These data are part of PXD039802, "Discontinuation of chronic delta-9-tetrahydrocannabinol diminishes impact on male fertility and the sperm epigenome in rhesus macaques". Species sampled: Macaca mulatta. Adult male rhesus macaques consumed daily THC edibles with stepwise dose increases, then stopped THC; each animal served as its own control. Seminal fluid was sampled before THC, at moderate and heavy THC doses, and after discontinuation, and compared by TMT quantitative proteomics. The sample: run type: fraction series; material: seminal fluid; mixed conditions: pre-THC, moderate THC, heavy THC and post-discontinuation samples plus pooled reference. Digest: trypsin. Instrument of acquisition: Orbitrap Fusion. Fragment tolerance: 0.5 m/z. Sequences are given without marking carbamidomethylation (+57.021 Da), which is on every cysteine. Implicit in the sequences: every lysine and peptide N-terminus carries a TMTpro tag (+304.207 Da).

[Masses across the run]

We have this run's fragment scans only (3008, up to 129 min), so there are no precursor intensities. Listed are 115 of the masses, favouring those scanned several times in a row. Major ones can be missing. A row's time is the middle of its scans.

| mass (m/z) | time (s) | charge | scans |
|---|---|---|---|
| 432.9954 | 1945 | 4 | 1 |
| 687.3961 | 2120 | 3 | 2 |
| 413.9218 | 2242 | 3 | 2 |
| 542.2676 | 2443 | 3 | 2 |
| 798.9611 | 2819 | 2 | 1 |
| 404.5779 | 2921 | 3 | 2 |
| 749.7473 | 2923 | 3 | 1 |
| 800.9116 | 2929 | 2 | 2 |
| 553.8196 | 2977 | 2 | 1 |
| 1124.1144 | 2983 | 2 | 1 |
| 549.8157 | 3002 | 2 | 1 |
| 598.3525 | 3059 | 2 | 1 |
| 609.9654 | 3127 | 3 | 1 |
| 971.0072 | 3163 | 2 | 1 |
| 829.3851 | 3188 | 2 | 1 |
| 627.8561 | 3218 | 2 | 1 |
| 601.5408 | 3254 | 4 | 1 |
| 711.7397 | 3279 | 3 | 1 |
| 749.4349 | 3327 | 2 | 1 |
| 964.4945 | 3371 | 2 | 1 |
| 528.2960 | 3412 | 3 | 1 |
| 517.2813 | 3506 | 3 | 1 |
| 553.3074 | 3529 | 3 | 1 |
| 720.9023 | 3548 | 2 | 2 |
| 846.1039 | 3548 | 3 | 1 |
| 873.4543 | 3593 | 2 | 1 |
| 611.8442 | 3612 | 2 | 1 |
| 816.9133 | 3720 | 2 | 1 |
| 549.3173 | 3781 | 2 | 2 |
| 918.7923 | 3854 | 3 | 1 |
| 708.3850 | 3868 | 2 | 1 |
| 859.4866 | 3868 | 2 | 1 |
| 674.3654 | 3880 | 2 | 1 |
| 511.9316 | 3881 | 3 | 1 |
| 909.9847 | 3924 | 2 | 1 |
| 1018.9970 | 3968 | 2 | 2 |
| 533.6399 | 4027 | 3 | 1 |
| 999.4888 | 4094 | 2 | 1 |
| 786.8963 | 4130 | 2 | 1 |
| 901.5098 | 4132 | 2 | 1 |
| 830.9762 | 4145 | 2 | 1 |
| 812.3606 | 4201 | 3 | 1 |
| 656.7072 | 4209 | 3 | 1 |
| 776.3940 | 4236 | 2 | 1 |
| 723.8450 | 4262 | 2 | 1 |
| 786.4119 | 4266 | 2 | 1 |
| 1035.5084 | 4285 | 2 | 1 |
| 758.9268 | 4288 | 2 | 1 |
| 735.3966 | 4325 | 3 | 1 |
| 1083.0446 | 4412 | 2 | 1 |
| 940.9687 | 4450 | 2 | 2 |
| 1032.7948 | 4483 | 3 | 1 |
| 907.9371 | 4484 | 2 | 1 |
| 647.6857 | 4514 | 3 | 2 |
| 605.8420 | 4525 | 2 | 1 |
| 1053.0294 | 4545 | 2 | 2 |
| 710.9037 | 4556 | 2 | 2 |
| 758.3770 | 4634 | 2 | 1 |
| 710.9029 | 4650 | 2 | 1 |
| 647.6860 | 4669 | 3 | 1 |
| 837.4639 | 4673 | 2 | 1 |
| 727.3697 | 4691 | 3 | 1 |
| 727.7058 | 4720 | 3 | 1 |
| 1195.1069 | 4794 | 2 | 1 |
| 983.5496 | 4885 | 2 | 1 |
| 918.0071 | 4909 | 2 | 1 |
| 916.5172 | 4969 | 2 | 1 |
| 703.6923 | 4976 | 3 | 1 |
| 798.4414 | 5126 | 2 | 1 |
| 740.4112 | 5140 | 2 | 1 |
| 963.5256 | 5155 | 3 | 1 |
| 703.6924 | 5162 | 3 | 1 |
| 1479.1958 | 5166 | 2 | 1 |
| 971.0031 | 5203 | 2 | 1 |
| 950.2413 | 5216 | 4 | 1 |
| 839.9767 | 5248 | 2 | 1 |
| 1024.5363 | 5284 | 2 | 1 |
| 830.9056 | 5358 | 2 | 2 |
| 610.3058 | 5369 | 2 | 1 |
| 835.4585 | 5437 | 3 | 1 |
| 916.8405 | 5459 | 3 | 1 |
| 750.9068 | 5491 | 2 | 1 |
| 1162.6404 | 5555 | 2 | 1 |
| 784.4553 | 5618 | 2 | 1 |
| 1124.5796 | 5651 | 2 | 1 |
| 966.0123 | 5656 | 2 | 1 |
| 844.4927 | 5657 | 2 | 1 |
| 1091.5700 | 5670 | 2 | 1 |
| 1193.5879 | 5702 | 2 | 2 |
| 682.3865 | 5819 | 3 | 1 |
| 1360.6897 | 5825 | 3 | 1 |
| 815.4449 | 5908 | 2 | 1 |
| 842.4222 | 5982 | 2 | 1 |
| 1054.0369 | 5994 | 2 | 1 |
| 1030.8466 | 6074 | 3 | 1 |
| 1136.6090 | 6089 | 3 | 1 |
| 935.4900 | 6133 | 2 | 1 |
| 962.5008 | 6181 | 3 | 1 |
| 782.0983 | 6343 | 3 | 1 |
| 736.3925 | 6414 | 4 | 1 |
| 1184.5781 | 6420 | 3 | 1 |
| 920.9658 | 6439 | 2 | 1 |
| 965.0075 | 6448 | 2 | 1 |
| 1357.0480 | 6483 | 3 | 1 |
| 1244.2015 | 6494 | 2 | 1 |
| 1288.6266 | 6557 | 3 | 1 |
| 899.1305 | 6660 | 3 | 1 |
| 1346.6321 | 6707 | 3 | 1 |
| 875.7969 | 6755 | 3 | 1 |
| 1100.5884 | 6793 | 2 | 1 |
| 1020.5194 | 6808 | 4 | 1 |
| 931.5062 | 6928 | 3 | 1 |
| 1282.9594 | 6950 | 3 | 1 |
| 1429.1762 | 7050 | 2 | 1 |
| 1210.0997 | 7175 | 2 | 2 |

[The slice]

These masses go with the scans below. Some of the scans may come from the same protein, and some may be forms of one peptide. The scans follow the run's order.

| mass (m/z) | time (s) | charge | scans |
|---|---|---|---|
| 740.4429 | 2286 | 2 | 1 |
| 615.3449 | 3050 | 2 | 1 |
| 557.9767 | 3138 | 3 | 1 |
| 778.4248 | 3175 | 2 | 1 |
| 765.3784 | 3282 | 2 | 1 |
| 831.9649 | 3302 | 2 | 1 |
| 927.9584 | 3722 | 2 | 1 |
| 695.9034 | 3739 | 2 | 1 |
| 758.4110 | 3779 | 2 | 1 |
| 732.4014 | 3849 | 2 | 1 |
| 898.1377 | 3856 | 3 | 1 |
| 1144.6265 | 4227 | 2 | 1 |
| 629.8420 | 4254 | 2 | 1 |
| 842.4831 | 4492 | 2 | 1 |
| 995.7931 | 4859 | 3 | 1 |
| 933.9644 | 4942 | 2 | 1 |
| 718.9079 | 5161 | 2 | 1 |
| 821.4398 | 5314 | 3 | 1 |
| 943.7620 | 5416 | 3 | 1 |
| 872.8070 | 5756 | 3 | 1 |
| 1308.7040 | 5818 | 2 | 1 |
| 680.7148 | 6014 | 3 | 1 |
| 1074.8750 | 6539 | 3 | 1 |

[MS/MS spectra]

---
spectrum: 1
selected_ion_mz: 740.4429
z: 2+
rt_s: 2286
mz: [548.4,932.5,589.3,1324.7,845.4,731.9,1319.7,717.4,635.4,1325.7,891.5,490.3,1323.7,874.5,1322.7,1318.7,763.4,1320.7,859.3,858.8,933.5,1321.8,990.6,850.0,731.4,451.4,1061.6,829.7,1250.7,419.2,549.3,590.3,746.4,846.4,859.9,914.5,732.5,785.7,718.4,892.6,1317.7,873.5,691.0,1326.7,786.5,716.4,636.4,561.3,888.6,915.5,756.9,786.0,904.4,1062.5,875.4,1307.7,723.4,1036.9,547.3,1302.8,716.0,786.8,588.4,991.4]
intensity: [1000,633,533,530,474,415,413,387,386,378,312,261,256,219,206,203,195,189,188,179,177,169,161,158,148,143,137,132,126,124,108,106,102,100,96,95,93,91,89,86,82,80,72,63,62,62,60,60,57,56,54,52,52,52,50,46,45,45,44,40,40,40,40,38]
Peak labels:
419.2 → b1
451.4 → y1
490.3 → b2
548.4 → y2
549.3 → y2 isotope
561.3 → a3
589.3 → b3
590.3 → b3 isotope
635.4 → y3
636.4 → y3 isotope
717.4 → b4
718.4 → b4 isotope
731.9 → parent-H2O++
746.4 → y4-NH3
763.4 → y4
845.4 → b5
846.4 → b5 isotope
873.5 → y5-H2O
874.5 → y5-NH3
875.4 → y5-NH3 isotope
891.5 → y5
892.6 → y5 isotope
904.4 → a6
914.5 → b6-H2O
932.5 → b6
933.5 → b6 isotope
990.6 → y6
1061.6 → y7
1062.5 → y7 isotope
Candidates, best first:
  NAVQQSPK (99%)
Source protein: Ig-like domain-containing protein (H9H2V9)

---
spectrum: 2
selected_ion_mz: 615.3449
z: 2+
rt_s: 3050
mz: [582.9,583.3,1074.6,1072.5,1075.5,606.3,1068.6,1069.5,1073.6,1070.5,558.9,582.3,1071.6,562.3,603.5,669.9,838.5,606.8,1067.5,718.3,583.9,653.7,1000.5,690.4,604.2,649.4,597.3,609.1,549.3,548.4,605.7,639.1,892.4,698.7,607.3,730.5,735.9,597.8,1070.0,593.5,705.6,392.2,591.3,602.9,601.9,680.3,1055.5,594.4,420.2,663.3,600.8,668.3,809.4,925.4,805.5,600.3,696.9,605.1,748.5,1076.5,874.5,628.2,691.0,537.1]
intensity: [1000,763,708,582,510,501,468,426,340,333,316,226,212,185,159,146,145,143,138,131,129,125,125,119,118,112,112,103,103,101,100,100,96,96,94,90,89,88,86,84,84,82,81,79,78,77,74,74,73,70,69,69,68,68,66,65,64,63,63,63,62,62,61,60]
Peak labels:
392.2 → b1
562.3 → b3
606.3 → parent-H2O++
649.4 → b4
668.3 → y6
730.5 → b5-H2O
748.5 → b5
805.5 → b6
838.5 → y8
874.5 → b7-H2O
892.4 → b7
1055.5 → b8
Candidates, best first:
  SGISVGSYR (90%)
Source protein: Ig-like domain-containing protein (A0A5F8AUP2)

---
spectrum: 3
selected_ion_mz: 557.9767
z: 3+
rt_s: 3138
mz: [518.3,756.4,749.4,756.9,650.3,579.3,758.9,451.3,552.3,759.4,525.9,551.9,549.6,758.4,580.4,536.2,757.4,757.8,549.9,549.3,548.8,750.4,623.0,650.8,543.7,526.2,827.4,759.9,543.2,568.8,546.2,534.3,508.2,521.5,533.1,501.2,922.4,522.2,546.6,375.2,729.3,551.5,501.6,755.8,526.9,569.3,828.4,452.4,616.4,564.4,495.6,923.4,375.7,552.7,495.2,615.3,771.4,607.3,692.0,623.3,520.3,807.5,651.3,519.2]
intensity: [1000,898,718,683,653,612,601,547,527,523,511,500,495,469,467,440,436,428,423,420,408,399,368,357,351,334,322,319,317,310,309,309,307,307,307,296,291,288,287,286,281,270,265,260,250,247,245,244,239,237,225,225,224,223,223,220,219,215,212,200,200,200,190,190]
Peak labels:
536.2 → y4
552.3 → parent-H2O+++
568.8 → b8++
607.3 → y5
650.3 → b9++
749.4 → b11++
827.4 → y7
Candidates, best first:
  RAEAIGYAYPTR (95%)
Source protein: Chromosome 20 C16orf89 homolog (C20H16orf89, A0A5F7Z7T4)

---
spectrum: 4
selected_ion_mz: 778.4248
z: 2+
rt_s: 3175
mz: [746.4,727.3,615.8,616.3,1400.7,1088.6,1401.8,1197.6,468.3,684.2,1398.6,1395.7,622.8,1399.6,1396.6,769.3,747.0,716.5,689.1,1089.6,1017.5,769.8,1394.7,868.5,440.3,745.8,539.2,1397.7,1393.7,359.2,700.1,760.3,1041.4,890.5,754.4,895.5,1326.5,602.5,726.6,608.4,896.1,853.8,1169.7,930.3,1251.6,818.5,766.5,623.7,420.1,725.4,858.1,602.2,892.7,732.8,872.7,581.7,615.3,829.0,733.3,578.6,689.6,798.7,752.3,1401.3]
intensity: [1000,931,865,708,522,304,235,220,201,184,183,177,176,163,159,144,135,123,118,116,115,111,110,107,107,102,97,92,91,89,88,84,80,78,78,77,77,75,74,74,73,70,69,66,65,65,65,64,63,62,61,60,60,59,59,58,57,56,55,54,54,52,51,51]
Peak labels:
359.2 → y3
440.3 → a1 or y4-H2O
468.3 → b1
539.2 → b2
602.5 → y6
608.4 → b3-H2O
726.6 → a4
754.4 → b4
769.3 → parent-H2O++
930.3 → y9
1017.5 → y10
1041.4 → b7
1088.6 → y11
1089.6 → y11 isotope
1169.7 → a9
1197.6 → b9
Candidates, best first:
  YASQSISGVPSR (90%)
Source protein: Ig-like domain-containing protein (EGK_05556, G7NAL8)

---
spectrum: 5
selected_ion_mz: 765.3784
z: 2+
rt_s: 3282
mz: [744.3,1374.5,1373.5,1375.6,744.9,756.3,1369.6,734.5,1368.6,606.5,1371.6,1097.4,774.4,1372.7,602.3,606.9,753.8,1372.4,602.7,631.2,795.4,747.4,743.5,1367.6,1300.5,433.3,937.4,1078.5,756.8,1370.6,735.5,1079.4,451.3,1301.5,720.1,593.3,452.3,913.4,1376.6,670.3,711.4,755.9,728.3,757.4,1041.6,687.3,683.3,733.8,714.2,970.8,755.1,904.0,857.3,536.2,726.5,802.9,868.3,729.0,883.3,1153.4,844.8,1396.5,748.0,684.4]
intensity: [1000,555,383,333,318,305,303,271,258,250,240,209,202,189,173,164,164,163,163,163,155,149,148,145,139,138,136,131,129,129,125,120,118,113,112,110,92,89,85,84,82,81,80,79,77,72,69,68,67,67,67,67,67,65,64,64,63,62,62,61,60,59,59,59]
Peak labels:
433.3 → b1
593.3 → b2
728.3 → a3
774.4 → y6
937.4 → y7
1041.6 → b6
1097.4 → y8
Candidates, best first:
  QCYPTSWQR (90%)
Source protein: Post-GPI attachment to proteins 6 (PGAP6, F7CD90)

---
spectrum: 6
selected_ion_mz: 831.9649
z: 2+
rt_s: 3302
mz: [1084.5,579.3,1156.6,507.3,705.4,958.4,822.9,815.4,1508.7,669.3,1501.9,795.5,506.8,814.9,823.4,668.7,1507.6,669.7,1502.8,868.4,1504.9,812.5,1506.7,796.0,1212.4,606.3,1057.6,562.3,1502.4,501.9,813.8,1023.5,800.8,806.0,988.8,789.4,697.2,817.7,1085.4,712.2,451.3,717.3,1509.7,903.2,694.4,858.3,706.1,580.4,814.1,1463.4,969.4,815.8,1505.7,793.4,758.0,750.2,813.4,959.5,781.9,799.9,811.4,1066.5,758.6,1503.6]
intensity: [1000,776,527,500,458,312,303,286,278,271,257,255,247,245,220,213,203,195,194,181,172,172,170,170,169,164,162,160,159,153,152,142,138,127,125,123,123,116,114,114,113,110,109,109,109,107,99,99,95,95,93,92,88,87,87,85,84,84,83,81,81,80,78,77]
Peak labels:
451.3 → y1
507.3 → b2
562.3 → y2-NH3
579.3 → y2
580.4 → y2 isotope
606.3 → b3
694.4 → y3
705.4 → b4
795.5 → y4
822.9 → parent-H2O++
868.4 → b5
958.4 → y5
959.5 → y5 isotope
969.4 → b6
1057.6 → y6
1066.5 → b7-H2O
1084.5 → b7
1085.4 → b7 isotope
1156.6 → y7
1212.4 → b8
Candidates, best first:
  SDVVYTDQK (99%)
Source protein: Alpha-1-acid glycoprotein (ORM1, F7H7G9)

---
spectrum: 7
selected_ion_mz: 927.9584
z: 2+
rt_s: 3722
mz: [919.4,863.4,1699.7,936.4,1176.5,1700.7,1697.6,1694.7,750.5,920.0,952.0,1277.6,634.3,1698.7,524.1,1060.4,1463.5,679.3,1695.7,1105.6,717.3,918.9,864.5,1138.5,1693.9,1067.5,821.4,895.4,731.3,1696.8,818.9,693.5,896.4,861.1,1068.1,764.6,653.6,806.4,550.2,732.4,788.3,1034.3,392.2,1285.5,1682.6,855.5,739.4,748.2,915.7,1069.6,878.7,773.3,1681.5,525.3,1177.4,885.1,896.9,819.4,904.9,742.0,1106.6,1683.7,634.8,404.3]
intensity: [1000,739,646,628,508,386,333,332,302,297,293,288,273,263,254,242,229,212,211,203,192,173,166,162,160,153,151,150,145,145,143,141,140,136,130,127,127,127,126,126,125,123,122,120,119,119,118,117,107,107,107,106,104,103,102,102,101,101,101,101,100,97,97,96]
Peak labels:
392.2 → b1
404.3 → y3
550.2 → a2
679.3 → b3
717.3 → y6
750.5 → b4
788.3 → y7
821.4 → b5
918.9 → parent-H2O++
919.4 → y8
936.4 → b6
1034.3 → y9
1067.5 → b7
1105.6 → y10
1106.6 → y10 isotope
1138.5 → b8
1176.5 → y11
1177.4 → y11 isotope
1277.6 → y12
1463.5 → y13
Candidates, best first:
  SWTAADMAAQNTQR (99%)
Source protein: MHC class I antigen (Mamu-B, A9XN42)

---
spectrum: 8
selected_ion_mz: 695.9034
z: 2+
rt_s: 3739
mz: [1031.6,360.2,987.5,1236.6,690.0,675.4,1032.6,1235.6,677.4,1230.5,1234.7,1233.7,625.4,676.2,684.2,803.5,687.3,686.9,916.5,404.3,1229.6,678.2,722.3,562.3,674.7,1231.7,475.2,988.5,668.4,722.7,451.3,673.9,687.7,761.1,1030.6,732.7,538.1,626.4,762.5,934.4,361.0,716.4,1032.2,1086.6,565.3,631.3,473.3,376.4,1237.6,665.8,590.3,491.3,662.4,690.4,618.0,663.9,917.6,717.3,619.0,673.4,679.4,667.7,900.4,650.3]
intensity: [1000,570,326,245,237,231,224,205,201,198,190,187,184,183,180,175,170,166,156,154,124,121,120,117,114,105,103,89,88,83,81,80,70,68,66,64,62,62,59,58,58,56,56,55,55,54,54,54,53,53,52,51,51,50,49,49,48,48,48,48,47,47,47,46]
Peak labels:
360.2 → y4
376.4 → a1
404.3 → b1
473.3 → b2-H2O
475.2 → y5
491.3 → b2
562.3 → b3
675.4 → b4
686.9 → parent-H2O++
716.4 → y7
803.5 → b5
900.4 → y9
916.5 → b6
917.6 → b6 isotope
987.5 → y10
988.5 → y10 isotope
1031.6 → b7
Candidates, best first:
  VSAIQIDGAGR (99%)
Source protein: Torsin A interacting protein 2 (TOR1AIP2, F7CN35)

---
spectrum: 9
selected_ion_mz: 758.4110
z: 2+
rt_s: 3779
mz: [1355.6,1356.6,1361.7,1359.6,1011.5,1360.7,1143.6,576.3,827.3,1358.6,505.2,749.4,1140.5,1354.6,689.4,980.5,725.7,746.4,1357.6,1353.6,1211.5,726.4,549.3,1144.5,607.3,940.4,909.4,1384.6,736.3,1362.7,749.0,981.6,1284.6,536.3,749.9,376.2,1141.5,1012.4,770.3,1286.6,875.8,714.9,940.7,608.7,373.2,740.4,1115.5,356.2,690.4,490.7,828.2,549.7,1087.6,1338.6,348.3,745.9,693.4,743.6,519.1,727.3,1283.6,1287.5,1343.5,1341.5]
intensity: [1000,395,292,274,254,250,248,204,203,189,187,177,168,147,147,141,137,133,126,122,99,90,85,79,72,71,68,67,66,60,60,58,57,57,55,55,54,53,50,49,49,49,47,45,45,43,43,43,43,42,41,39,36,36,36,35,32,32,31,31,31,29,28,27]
Relative to scan 3, the neutral mass is about 156.10 Da lighter. The peaks in common include that scan's y4, y5 and y7.
Peak labels:
348.3 → a1
356.2 → y3-NH3
373.2 → y3
376.2 → b1
505.2 → b2
519.1 → y4-NH3
536.3 → y4
576.3 → b3
607.3 → y5
689.4 → b4
690.4 → b4 isotope
746.4 → b5
749.4 → parent-H2O++
770.3 → y6
827.3 → y7
828.2 → y7 isotope
909.4 → b6
940.4 → y8
980.5 → b7
981.6 → b7 isotope
1011.5 → y9
1012.4 → y9 isotope
1115.5 → a8
1140.5 → y10
1141.5 → y10 isotope
1143.6 → b8
1144.5 → b8 isotope
1341.5 → b10
Candidates, best first:
  AEAIGYAYPTR (99%)
Source protein: Chromosome 20 C16orf89 homolog (C20H16orf89, A0A5F7Z7T4)

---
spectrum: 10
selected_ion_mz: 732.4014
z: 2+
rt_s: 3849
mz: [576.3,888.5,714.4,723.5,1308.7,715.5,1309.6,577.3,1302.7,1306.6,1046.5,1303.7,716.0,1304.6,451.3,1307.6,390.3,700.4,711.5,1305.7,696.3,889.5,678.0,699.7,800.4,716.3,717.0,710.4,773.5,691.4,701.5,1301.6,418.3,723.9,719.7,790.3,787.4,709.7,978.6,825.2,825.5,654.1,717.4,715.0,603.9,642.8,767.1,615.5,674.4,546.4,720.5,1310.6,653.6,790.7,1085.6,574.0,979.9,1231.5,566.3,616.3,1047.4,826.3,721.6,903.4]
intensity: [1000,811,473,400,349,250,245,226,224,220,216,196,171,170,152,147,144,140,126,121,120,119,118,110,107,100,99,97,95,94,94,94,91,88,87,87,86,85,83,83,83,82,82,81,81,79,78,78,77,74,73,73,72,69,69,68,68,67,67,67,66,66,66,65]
Peak labels:
390.3 → a1
418.3 → b1
546.4 → b2
576.3 → y4
577.3 → y4 isotope
674.4 → b3
691.4 → y5
723.5 → parent-H2O++
773.5 → b4
790.3 → y6
888.5 → b5
889.5 → b5 isotope
1046.5 → y8
1047.4 → y8 isotope
1085.6 → b7-H2O
Candidates, best first:
  IQQVDQSWR (95%)
Source protein: Folate receptor alpha (FOLR1, F7BP60)

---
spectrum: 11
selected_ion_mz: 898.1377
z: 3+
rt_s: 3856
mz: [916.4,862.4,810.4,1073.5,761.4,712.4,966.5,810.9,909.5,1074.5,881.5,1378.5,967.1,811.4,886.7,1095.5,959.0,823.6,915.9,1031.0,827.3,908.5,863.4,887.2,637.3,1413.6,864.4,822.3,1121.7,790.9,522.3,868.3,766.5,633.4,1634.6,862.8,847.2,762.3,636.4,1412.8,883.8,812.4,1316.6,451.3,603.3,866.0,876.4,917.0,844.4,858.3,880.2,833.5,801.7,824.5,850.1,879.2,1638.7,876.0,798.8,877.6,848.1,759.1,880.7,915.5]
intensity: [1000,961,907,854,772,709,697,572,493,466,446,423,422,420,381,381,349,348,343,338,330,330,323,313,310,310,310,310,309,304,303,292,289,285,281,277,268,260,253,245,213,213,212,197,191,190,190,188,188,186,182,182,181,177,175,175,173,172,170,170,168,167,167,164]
Peak labels: -
Candidates, best first: no reliable match

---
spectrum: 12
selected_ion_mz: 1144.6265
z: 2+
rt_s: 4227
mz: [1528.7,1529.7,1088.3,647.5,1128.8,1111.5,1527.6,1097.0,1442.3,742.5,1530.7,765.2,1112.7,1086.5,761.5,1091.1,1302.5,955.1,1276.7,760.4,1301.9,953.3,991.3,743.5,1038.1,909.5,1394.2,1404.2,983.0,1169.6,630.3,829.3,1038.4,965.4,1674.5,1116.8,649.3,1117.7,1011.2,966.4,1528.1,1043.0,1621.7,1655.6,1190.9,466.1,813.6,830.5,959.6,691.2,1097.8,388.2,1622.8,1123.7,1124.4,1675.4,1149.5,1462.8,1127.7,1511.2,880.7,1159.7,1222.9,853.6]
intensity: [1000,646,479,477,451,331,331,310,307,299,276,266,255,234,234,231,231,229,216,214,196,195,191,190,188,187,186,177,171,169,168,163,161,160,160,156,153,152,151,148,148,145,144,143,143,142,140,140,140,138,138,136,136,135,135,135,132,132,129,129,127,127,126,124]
Peak labels:
630.3 → b3-NH3
647.5 → b3
649.3 → y3-NH3
742.5 → b4-H2O
760.4 → b4
829.3 → y4
1086.5 → y6
1527.6 → y10
1621.7 → b11
1622.8 → b11 isotope
Candidates, best first:
  QITIPSQEQEYSQK selected as M+1 (15%)
  VLSGVPALTQTRAGSHSM[Oxidation]R (10%)
  something unlisted (75%)
More than one sequence is compatible with the scan.
Source protein: Semenogelin II (A0A5F8AN13), if the peptide is right

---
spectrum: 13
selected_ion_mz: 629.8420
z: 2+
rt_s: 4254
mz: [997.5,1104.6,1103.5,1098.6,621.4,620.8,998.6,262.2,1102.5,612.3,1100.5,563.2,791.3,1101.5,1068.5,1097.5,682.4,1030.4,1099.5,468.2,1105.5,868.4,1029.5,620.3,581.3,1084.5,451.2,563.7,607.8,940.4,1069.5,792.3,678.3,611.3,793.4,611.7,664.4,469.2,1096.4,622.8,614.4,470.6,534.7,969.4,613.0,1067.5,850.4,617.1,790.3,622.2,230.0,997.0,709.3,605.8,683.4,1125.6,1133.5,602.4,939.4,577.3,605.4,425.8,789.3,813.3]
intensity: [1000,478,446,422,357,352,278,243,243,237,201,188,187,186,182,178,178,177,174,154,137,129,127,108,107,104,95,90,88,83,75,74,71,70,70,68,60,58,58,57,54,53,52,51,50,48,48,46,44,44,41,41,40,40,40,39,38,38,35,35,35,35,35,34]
Peak labels:
262.2 → y2
468.2 → b1
469.2 → b1 isotope
563.2 → b2-H2O
577.3 → y4
581.3 → b2
620.8 → parent-H2O++
664.4 → b3-H2O
678.3 → y5
682.4 → b3
683.4 → b3 isotope
791.3 → y6
792.3 → y6 isotope
850.4 → b4-H2O
868.4 → b4
997.5 → b5
998.6 → b5 isotope
1084.5 → b6
Candidates, best first:
  YLTWESR (99%)
Source protein: Ig-like domain-containing protein (H9H2V9)

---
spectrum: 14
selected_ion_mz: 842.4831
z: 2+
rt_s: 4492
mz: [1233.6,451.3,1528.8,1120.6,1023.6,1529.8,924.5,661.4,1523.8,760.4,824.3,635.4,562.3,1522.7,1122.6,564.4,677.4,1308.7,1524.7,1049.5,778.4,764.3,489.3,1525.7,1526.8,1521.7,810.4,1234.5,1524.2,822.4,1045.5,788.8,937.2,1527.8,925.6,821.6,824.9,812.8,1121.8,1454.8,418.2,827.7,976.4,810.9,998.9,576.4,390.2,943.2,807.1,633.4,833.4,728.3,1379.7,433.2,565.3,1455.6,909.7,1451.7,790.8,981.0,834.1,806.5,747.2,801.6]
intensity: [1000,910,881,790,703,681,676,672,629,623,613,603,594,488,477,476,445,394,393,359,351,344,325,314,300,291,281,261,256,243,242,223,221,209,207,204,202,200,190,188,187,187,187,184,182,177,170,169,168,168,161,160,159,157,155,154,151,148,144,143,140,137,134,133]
Peak labels:
433.2 → b2
451.3 → y1
562.3 → b3
564.4 → y2
565.3 → y2 isotope
633.4 → a4
635.4 → y3
661.4 → b4
760.4 → b5
764.3 → y4
833.4 → parent-H2O++
924.5 → y5
925.6 → y5 isotope
1023.6 → y6
1049.5 → b7
1120.6 → b8
1122.6 → y7
1233.6 → b9
1234.5 → b9 isotope
1308.7 → y9
Candidates, best first:
  AGEVVCEALK (99%)
Source protein: Inositol-1-monophosphatase (IMPA1, A0A1D5R7P5)

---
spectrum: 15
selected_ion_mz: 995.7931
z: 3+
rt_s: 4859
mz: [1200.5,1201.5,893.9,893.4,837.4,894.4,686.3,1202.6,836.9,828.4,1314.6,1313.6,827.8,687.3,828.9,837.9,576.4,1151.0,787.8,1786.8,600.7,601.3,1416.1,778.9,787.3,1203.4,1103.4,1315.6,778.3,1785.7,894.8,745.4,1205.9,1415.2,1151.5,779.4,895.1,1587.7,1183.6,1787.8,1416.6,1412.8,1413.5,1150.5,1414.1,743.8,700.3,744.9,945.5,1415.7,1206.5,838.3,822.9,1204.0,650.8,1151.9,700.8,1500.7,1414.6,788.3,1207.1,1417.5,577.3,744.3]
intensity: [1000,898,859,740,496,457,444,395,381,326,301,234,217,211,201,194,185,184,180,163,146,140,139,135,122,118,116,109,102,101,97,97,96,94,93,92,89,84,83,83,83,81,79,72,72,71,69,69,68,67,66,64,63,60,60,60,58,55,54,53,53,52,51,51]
Peak labels:
576.4 → b2
577.3 → b2 isotope
600.7 → y10++
650.8 → b8++
686.3 → y5
687.3 → y5 isotope
700.3 → b9++
743.8 → b10++
778.3 → b11-H2O++
787.8 → b11++
827.8 → b12-H2O++
837.4 → b12++
893.9 → b13++
1103.4 → y9
1151.0 → b18++
1183.6 → y10-NH3
1200.5 → y10
1201.5 → y10 isotope
1205.9 → y21++
1313.6 → y11
1412.8 → y12
1785.7 → b13
Candidates, best first:
  RDPCGCYSVSSVLPGCAEPWNNR (90%)
Source protein: Ig-like domain-containing protein (H9H2V9)

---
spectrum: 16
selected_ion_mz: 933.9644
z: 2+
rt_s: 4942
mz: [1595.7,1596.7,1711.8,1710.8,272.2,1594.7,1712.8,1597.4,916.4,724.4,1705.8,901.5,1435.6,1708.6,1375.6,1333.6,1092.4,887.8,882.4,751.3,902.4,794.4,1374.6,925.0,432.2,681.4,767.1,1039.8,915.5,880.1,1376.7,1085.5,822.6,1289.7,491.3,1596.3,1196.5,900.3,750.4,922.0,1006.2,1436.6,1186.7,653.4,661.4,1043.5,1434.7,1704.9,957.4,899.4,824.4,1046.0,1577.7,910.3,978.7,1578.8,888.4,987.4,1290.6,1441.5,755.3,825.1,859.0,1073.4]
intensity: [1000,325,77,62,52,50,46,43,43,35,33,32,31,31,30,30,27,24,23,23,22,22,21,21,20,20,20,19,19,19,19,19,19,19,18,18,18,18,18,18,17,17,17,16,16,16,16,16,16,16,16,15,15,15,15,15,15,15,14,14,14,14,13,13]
Peak labels:
272.2 → y2
794.4 → b5
925.0 → parent-H2O++
1333.6 → b9
1595.7 → b11
Candidates, best first:
  TATSEYQTFFDPR (99%)
Source protein: Prothrombin (F2, A0A5F8AUQ8)

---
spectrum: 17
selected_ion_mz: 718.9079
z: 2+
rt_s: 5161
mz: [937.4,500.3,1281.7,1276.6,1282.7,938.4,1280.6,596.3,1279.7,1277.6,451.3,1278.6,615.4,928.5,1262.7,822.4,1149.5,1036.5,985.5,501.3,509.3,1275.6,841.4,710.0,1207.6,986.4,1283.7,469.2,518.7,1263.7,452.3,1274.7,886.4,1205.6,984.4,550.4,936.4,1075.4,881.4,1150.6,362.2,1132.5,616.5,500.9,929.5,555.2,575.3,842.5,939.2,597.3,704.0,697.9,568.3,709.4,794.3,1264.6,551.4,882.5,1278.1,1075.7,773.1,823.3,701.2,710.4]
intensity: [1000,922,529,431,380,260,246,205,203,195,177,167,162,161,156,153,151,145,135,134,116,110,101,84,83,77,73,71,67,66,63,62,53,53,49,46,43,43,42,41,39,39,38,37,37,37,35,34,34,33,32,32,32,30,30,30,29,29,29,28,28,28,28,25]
Peak labels:
362.2 → b1
500.3 → y4
509.3 → b2
568.3 → a3
596.3 → b3
615.4 → y5
616.5 → y5 isotope
710.0 → parent-H2O++
822.4 → b5
823.3 → b5 isotope
841.4 → y7
842.5 → y7 isotope
928.5 → y8
929.5 → y8 isotope
937.4 → b6
938.4 → b6 isotope
1036.5 → b7
1149.5 → b8
1150.6 → b8 isotope
1262.7 → b9
1263.7 → b9 isotope
Candidates, best first:
  GFSPEDVLIR (99%)
Source protein: Ig-like domain-containing protein (H9H2V9)

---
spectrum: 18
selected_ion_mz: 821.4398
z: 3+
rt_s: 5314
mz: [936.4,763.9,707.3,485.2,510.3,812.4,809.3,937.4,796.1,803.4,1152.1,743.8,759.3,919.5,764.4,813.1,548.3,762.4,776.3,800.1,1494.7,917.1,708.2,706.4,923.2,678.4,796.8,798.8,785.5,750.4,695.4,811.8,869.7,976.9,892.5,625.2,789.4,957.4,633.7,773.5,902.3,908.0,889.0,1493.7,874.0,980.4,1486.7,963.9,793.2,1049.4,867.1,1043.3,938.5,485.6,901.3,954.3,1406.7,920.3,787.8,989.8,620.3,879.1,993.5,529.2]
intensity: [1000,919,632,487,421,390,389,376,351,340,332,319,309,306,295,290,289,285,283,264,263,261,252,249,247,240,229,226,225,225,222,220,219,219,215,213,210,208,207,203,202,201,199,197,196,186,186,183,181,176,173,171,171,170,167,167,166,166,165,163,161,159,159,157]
Peak labels:
485.2 → b6++
510.3 → y4
625.2 → y5
633.7 → b9++
707.3 → b10++
763.9 → b11++
812.4 → b12++
919.5 → b14++
936.4 → y8
937.4 → y8 isotope
976.9 → b15++
1049.4 → y9
1406.7 → y12
1493.7 → y13
Candidates, best first:
  RPAPQDSPIFLPVDDTSFR (99%)
Source protein: Fatty acid synthase (FASN, F6PYE7)

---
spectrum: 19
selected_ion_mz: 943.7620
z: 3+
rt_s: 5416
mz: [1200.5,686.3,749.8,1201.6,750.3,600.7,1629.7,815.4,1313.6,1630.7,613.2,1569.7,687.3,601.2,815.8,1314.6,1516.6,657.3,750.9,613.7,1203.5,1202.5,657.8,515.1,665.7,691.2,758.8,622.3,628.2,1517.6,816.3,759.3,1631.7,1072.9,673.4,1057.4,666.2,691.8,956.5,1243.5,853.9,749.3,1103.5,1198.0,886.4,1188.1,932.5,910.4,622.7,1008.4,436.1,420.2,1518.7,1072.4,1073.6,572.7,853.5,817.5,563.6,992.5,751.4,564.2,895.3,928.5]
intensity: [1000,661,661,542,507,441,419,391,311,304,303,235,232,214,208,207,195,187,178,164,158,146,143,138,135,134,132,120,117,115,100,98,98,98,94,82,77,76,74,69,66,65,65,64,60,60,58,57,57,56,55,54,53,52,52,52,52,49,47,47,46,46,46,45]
Compared with scan 15, the neutral mass is about 156.09 Da lighter. Recurring here: scan 15's y5, y9, y10, y10++ and y11. Moved by the same mass, divided by the ion's charge: scan 15's b2 to 420.2 (b1 here), b8++ to 572.7 (b7++ here), b9++ to 622.3 (b8++ here), b10++ to 665.7 (b9++ here), b13 to 1629.7 (b12 here).
Peak labels:
420.2 → b1
572.7 → b7++
600.7 → y10++
622.3 → b8++
657.3 → y11++
665.7 → b9++
686.3 → y5
687.3 → y5 isotope
750.3 → y13++
758.8 → b11++
815.4 → y6
815.8 → b12++
886.4 → y7
1008.4 → b16++
1057.4 → b6
1072.9 → b17++
1103.5 → y9
1200.5 → y10
1201.6 → y10 isotope
1243.5 → b8
1313.6 → y11
1314.6 → y11 isotope
1516.6 → b11
1517.6 → b11 isotope
1569.7 → y14-NH3
1629.7 → b12
1630.7 → b12 isotope
Candidates, best first:
  DPCGCYSVSSVLPGCAEPWNNR (90%)
Source protein: Ig-like domain-containing protein (H9H2V9)

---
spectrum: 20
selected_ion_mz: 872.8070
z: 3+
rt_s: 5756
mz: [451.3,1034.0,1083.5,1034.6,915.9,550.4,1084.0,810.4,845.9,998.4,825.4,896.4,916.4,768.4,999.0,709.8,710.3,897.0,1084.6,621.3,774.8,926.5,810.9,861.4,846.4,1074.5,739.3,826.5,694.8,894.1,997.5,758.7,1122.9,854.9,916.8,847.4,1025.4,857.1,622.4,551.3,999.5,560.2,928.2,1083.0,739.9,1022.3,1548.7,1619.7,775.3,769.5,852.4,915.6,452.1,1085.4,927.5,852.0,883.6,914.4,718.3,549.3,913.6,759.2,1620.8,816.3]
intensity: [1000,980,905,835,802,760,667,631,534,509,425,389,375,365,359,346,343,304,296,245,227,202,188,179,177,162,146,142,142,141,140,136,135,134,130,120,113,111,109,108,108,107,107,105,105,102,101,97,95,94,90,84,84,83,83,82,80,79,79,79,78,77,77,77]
Peak labels:
451.3 → y1
452.1 → y1 isotope
550.4 → y2
551.3 → y2 isotope
560.2 → b8++
621.3 → y3
622.4 → y3 isotope
694.8 → b11-H2O++
739.3 → b12++
768.4 → y4
769.5 → y4 isotope
774.8 → b13++
810.4 → b14++
825.4 → y5
826.5 → y5 isotope
845.9 → b15++
896.4 → b16++
915.9 → b17-H2O++
926.5 → y6
927.5 → y6 isotope
997.5 → y7
998.4 → b18++
1034.0 → b19++
1074.5 → b20-H2O++
1083.5 → b20++
1548.7 → b13
1619.7 → b14
1620.8 → b14 isotope
Candidates, best first:
  ATLDVDEAGTEAAAATGFAVK (90%)
Source protein: Serpin family A member 4 (SERPINA4, A0A5F7ZU91)

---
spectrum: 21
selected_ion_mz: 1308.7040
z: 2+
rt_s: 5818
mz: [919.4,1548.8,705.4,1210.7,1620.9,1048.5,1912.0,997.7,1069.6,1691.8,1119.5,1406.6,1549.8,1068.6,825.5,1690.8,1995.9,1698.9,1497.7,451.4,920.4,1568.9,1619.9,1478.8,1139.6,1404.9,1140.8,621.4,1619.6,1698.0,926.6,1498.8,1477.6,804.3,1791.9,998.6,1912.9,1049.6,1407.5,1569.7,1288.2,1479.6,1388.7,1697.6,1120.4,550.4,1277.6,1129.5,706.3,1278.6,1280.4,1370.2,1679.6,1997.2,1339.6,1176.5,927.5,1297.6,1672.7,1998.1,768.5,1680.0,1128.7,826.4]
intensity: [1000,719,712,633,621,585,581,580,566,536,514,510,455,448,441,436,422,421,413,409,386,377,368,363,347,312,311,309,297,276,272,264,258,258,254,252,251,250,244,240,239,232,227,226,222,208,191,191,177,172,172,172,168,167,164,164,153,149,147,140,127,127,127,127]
Same neutral mass as scan 20, at another charge. Shared peaks include that scan's b14, y1, y2, y3, y4, y5, y6 and y7.
Peak labels:
451.4 → y1
550.4 → y2
621.4 → y3
705.4 → b4
706.3 → b4 isotope
768.5 → y4
804.3 → b5
825.5 → y5
826.4 → y5 isotope
919.4 → b6
920.4 → b6 isotope
926.6 → y6
927.5 → y6 isotope
997.7 → y7
998.6 → y7 isotope
1048.5 → b7
1049.6 → b7 isotope
1068.6 → y8
1119.5 → b8
1120.4 → b8 isotope
1139.6 → y9
1140.8 → y9 isotope
1176.5 → b9
1210.7 → y10
1277.6 → b10
1278.6 → b10 isotope
1339.6 → y11
1388.7 → b11-H2O
1406.6 → b11
1407.5 → b11 isotope
1477.6 → b12
1497.7 → y13
1498.8 → y13 isotope
1548.8 → b13
1549.8 → b13 isotope
1568.9 → y14
1619.9 → b14
1690.8 → b15
1691.8 → b15 isotope
1698.0 → y15
1791.9 → b16
1912.0 → y17
1912.9 → y17 isotope
1995.9 → b18
Candidates, best first:
  ATLDVDEAGTEAAAATGFAVK (99%)
Source protein: Serpin family A member 4 (SERPINA4, A0A5F7ZU91)

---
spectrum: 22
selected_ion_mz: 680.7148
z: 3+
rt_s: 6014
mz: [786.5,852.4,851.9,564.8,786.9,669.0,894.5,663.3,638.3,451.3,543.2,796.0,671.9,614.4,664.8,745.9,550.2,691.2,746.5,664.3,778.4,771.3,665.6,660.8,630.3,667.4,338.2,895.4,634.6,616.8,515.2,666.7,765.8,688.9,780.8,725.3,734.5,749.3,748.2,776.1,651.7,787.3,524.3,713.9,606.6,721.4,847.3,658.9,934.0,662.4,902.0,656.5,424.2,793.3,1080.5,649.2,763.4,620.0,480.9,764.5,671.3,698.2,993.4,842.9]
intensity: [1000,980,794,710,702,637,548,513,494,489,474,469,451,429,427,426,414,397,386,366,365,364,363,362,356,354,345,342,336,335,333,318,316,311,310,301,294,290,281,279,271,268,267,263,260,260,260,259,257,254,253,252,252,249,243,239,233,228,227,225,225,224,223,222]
Peak labels:
338.2 → y2
451.3 → y3
524.3 → b7++
550.2 → y4
638.3 → b9++
745.9 → b11++
847.3 → b5
852.4 → b13++
894.5 → y7
895.4 → y7 isotope
934.0 → b14++
993.4 → y8
1080.5 → y9
Candidates, best first:
  SQDIVISVENTVIYR (90%)
Source protein: Vitamin K-dependent protein S (PROS1, Q28520)

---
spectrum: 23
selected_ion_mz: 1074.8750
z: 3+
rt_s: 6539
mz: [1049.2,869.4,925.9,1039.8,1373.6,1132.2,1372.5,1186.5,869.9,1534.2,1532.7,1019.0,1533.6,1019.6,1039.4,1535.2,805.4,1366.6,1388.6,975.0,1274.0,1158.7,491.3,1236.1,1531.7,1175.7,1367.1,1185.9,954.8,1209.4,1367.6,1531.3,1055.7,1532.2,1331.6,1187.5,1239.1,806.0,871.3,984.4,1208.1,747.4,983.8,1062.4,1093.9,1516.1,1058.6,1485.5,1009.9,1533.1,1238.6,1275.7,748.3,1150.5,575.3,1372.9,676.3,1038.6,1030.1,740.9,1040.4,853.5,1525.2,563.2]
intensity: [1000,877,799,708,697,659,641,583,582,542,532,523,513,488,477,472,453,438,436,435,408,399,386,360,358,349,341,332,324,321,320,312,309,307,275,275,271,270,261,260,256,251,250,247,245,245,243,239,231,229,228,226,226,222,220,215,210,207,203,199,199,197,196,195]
Peak labels:
491.3 → b2
563.2 → y4
575.3 → b5++
676.3 → y5
740.9 → b8++
747.4 → y6
805.4 → b9++
869.4 → b10++
925.9 → b11++
954.8 → b12++
1009.9 → b13-H2O++
1019.0 → b13++
1039.4 → y8
1150.5 → y19++
1186.5 → y9
1187.5 → y9 isotope
1239.1 → b16++
1274.0 → b17++
1366.6 → y20++
1372.5 → y11
1388.6 → b19++
1485.5 → y12
1525.2 → b21++
Candidates, best first:
  ADKPETTEEQLGEFYEALDCLR (99%)
Source protein: Alpha-1-acid glycoprotein (ORM1, F7H7G9)

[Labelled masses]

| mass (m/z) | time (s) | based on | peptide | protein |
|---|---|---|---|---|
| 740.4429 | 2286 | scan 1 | NAVQQSPK | Ig-like domain-containing protein (H9H2V9) |
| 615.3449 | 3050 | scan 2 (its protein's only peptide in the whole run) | SGISVGSYR | Ig-like domain-containing protein (A0A5F8AUP2) (rests on one peptide) |
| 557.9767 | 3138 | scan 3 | RAEAIGYAYPTR | C20H16orf89 |
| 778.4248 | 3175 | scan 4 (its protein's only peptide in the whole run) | YASQSISGVPSR | Ig-like domain-containing protein (G7NAL8) (rests on one peptide) |
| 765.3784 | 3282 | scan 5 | QCYPTSWQR | PGAP6 |
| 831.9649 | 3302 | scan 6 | SDVVYTDQK | ORM1 |
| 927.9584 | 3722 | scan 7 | SWTAADMAAQNTQR | Mamu-B |
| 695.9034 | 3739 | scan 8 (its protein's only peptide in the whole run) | VSAIQIDGAGR | TOR1AIP2 (rests on one peptide) |
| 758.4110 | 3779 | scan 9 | AEAIGYAYPTR | C20H16orf89 |
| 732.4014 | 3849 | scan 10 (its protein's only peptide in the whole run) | IQQVDQSWR | FOLR1 (rests on one peptide) |
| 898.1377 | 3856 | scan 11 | unassigned | - |
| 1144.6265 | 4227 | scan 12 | QITIPSQEQEYSQK selected as M+1 (only a guess) | Semenogelin II (A0A5F8AN13), if the peptide is right |
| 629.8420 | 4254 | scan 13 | YLTWESR | Ig-like domain-containing protein (H9H2V9) |
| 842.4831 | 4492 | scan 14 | AGEVVCEALK | IMPA1 |
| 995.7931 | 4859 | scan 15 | RDPCGCYSVSSVLPGCAEPWNNR | Ig-like domain-containing protein (H9H2V9) |
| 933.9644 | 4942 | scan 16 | TATSEYQTFFDPR | Prothrombin (A0A5F8AUQ8) |
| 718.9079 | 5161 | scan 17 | GFSPEDVLIR | Ig-like domain-containing protein (H9H2V9) |
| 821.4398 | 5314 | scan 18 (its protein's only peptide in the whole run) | RPAPQDSPIFLPVDDTSFR | FASN (rests on one peptide) |
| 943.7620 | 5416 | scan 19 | DPCGCYSVSSVLPGCAEPWNNR | Ig-like domain-containing protein (H9H2V9) |
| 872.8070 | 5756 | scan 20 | ATLDVDEAGTEAAAATGFAVK | SERPINA4 |
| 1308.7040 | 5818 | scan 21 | ATLDVDEAGTEAAAATGFAVK | SERPINA4 |
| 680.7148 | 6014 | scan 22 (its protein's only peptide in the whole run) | SQDIVISVENTVIYR | PROS1 (rests on one peptide) |
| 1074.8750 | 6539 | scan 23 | ADKPETTEEQLGEFYEALDCLR | ORM1 |

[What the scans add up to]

- Scans 1, 13, 15, 17 and 19: 5 peptides of Ig-like domain-containing protein (H9H2V9). These scans cover residues 169-199, 254-263 and 276-282 of its 404 residues.
- Scans 3 and 9: 2 peptides of Chromosome 20 C16orf89 homolog (C20H16orf89, A0A5F7Z7T4). These scans cover residues 300-311 of its 424 residues.
- Scans 6 and 23: 2 peptides of Alpha-1-acid glycoprotein (ORM1, F7H7G9). These scans cover residues 146-167 and 171-179 of its 205 residues.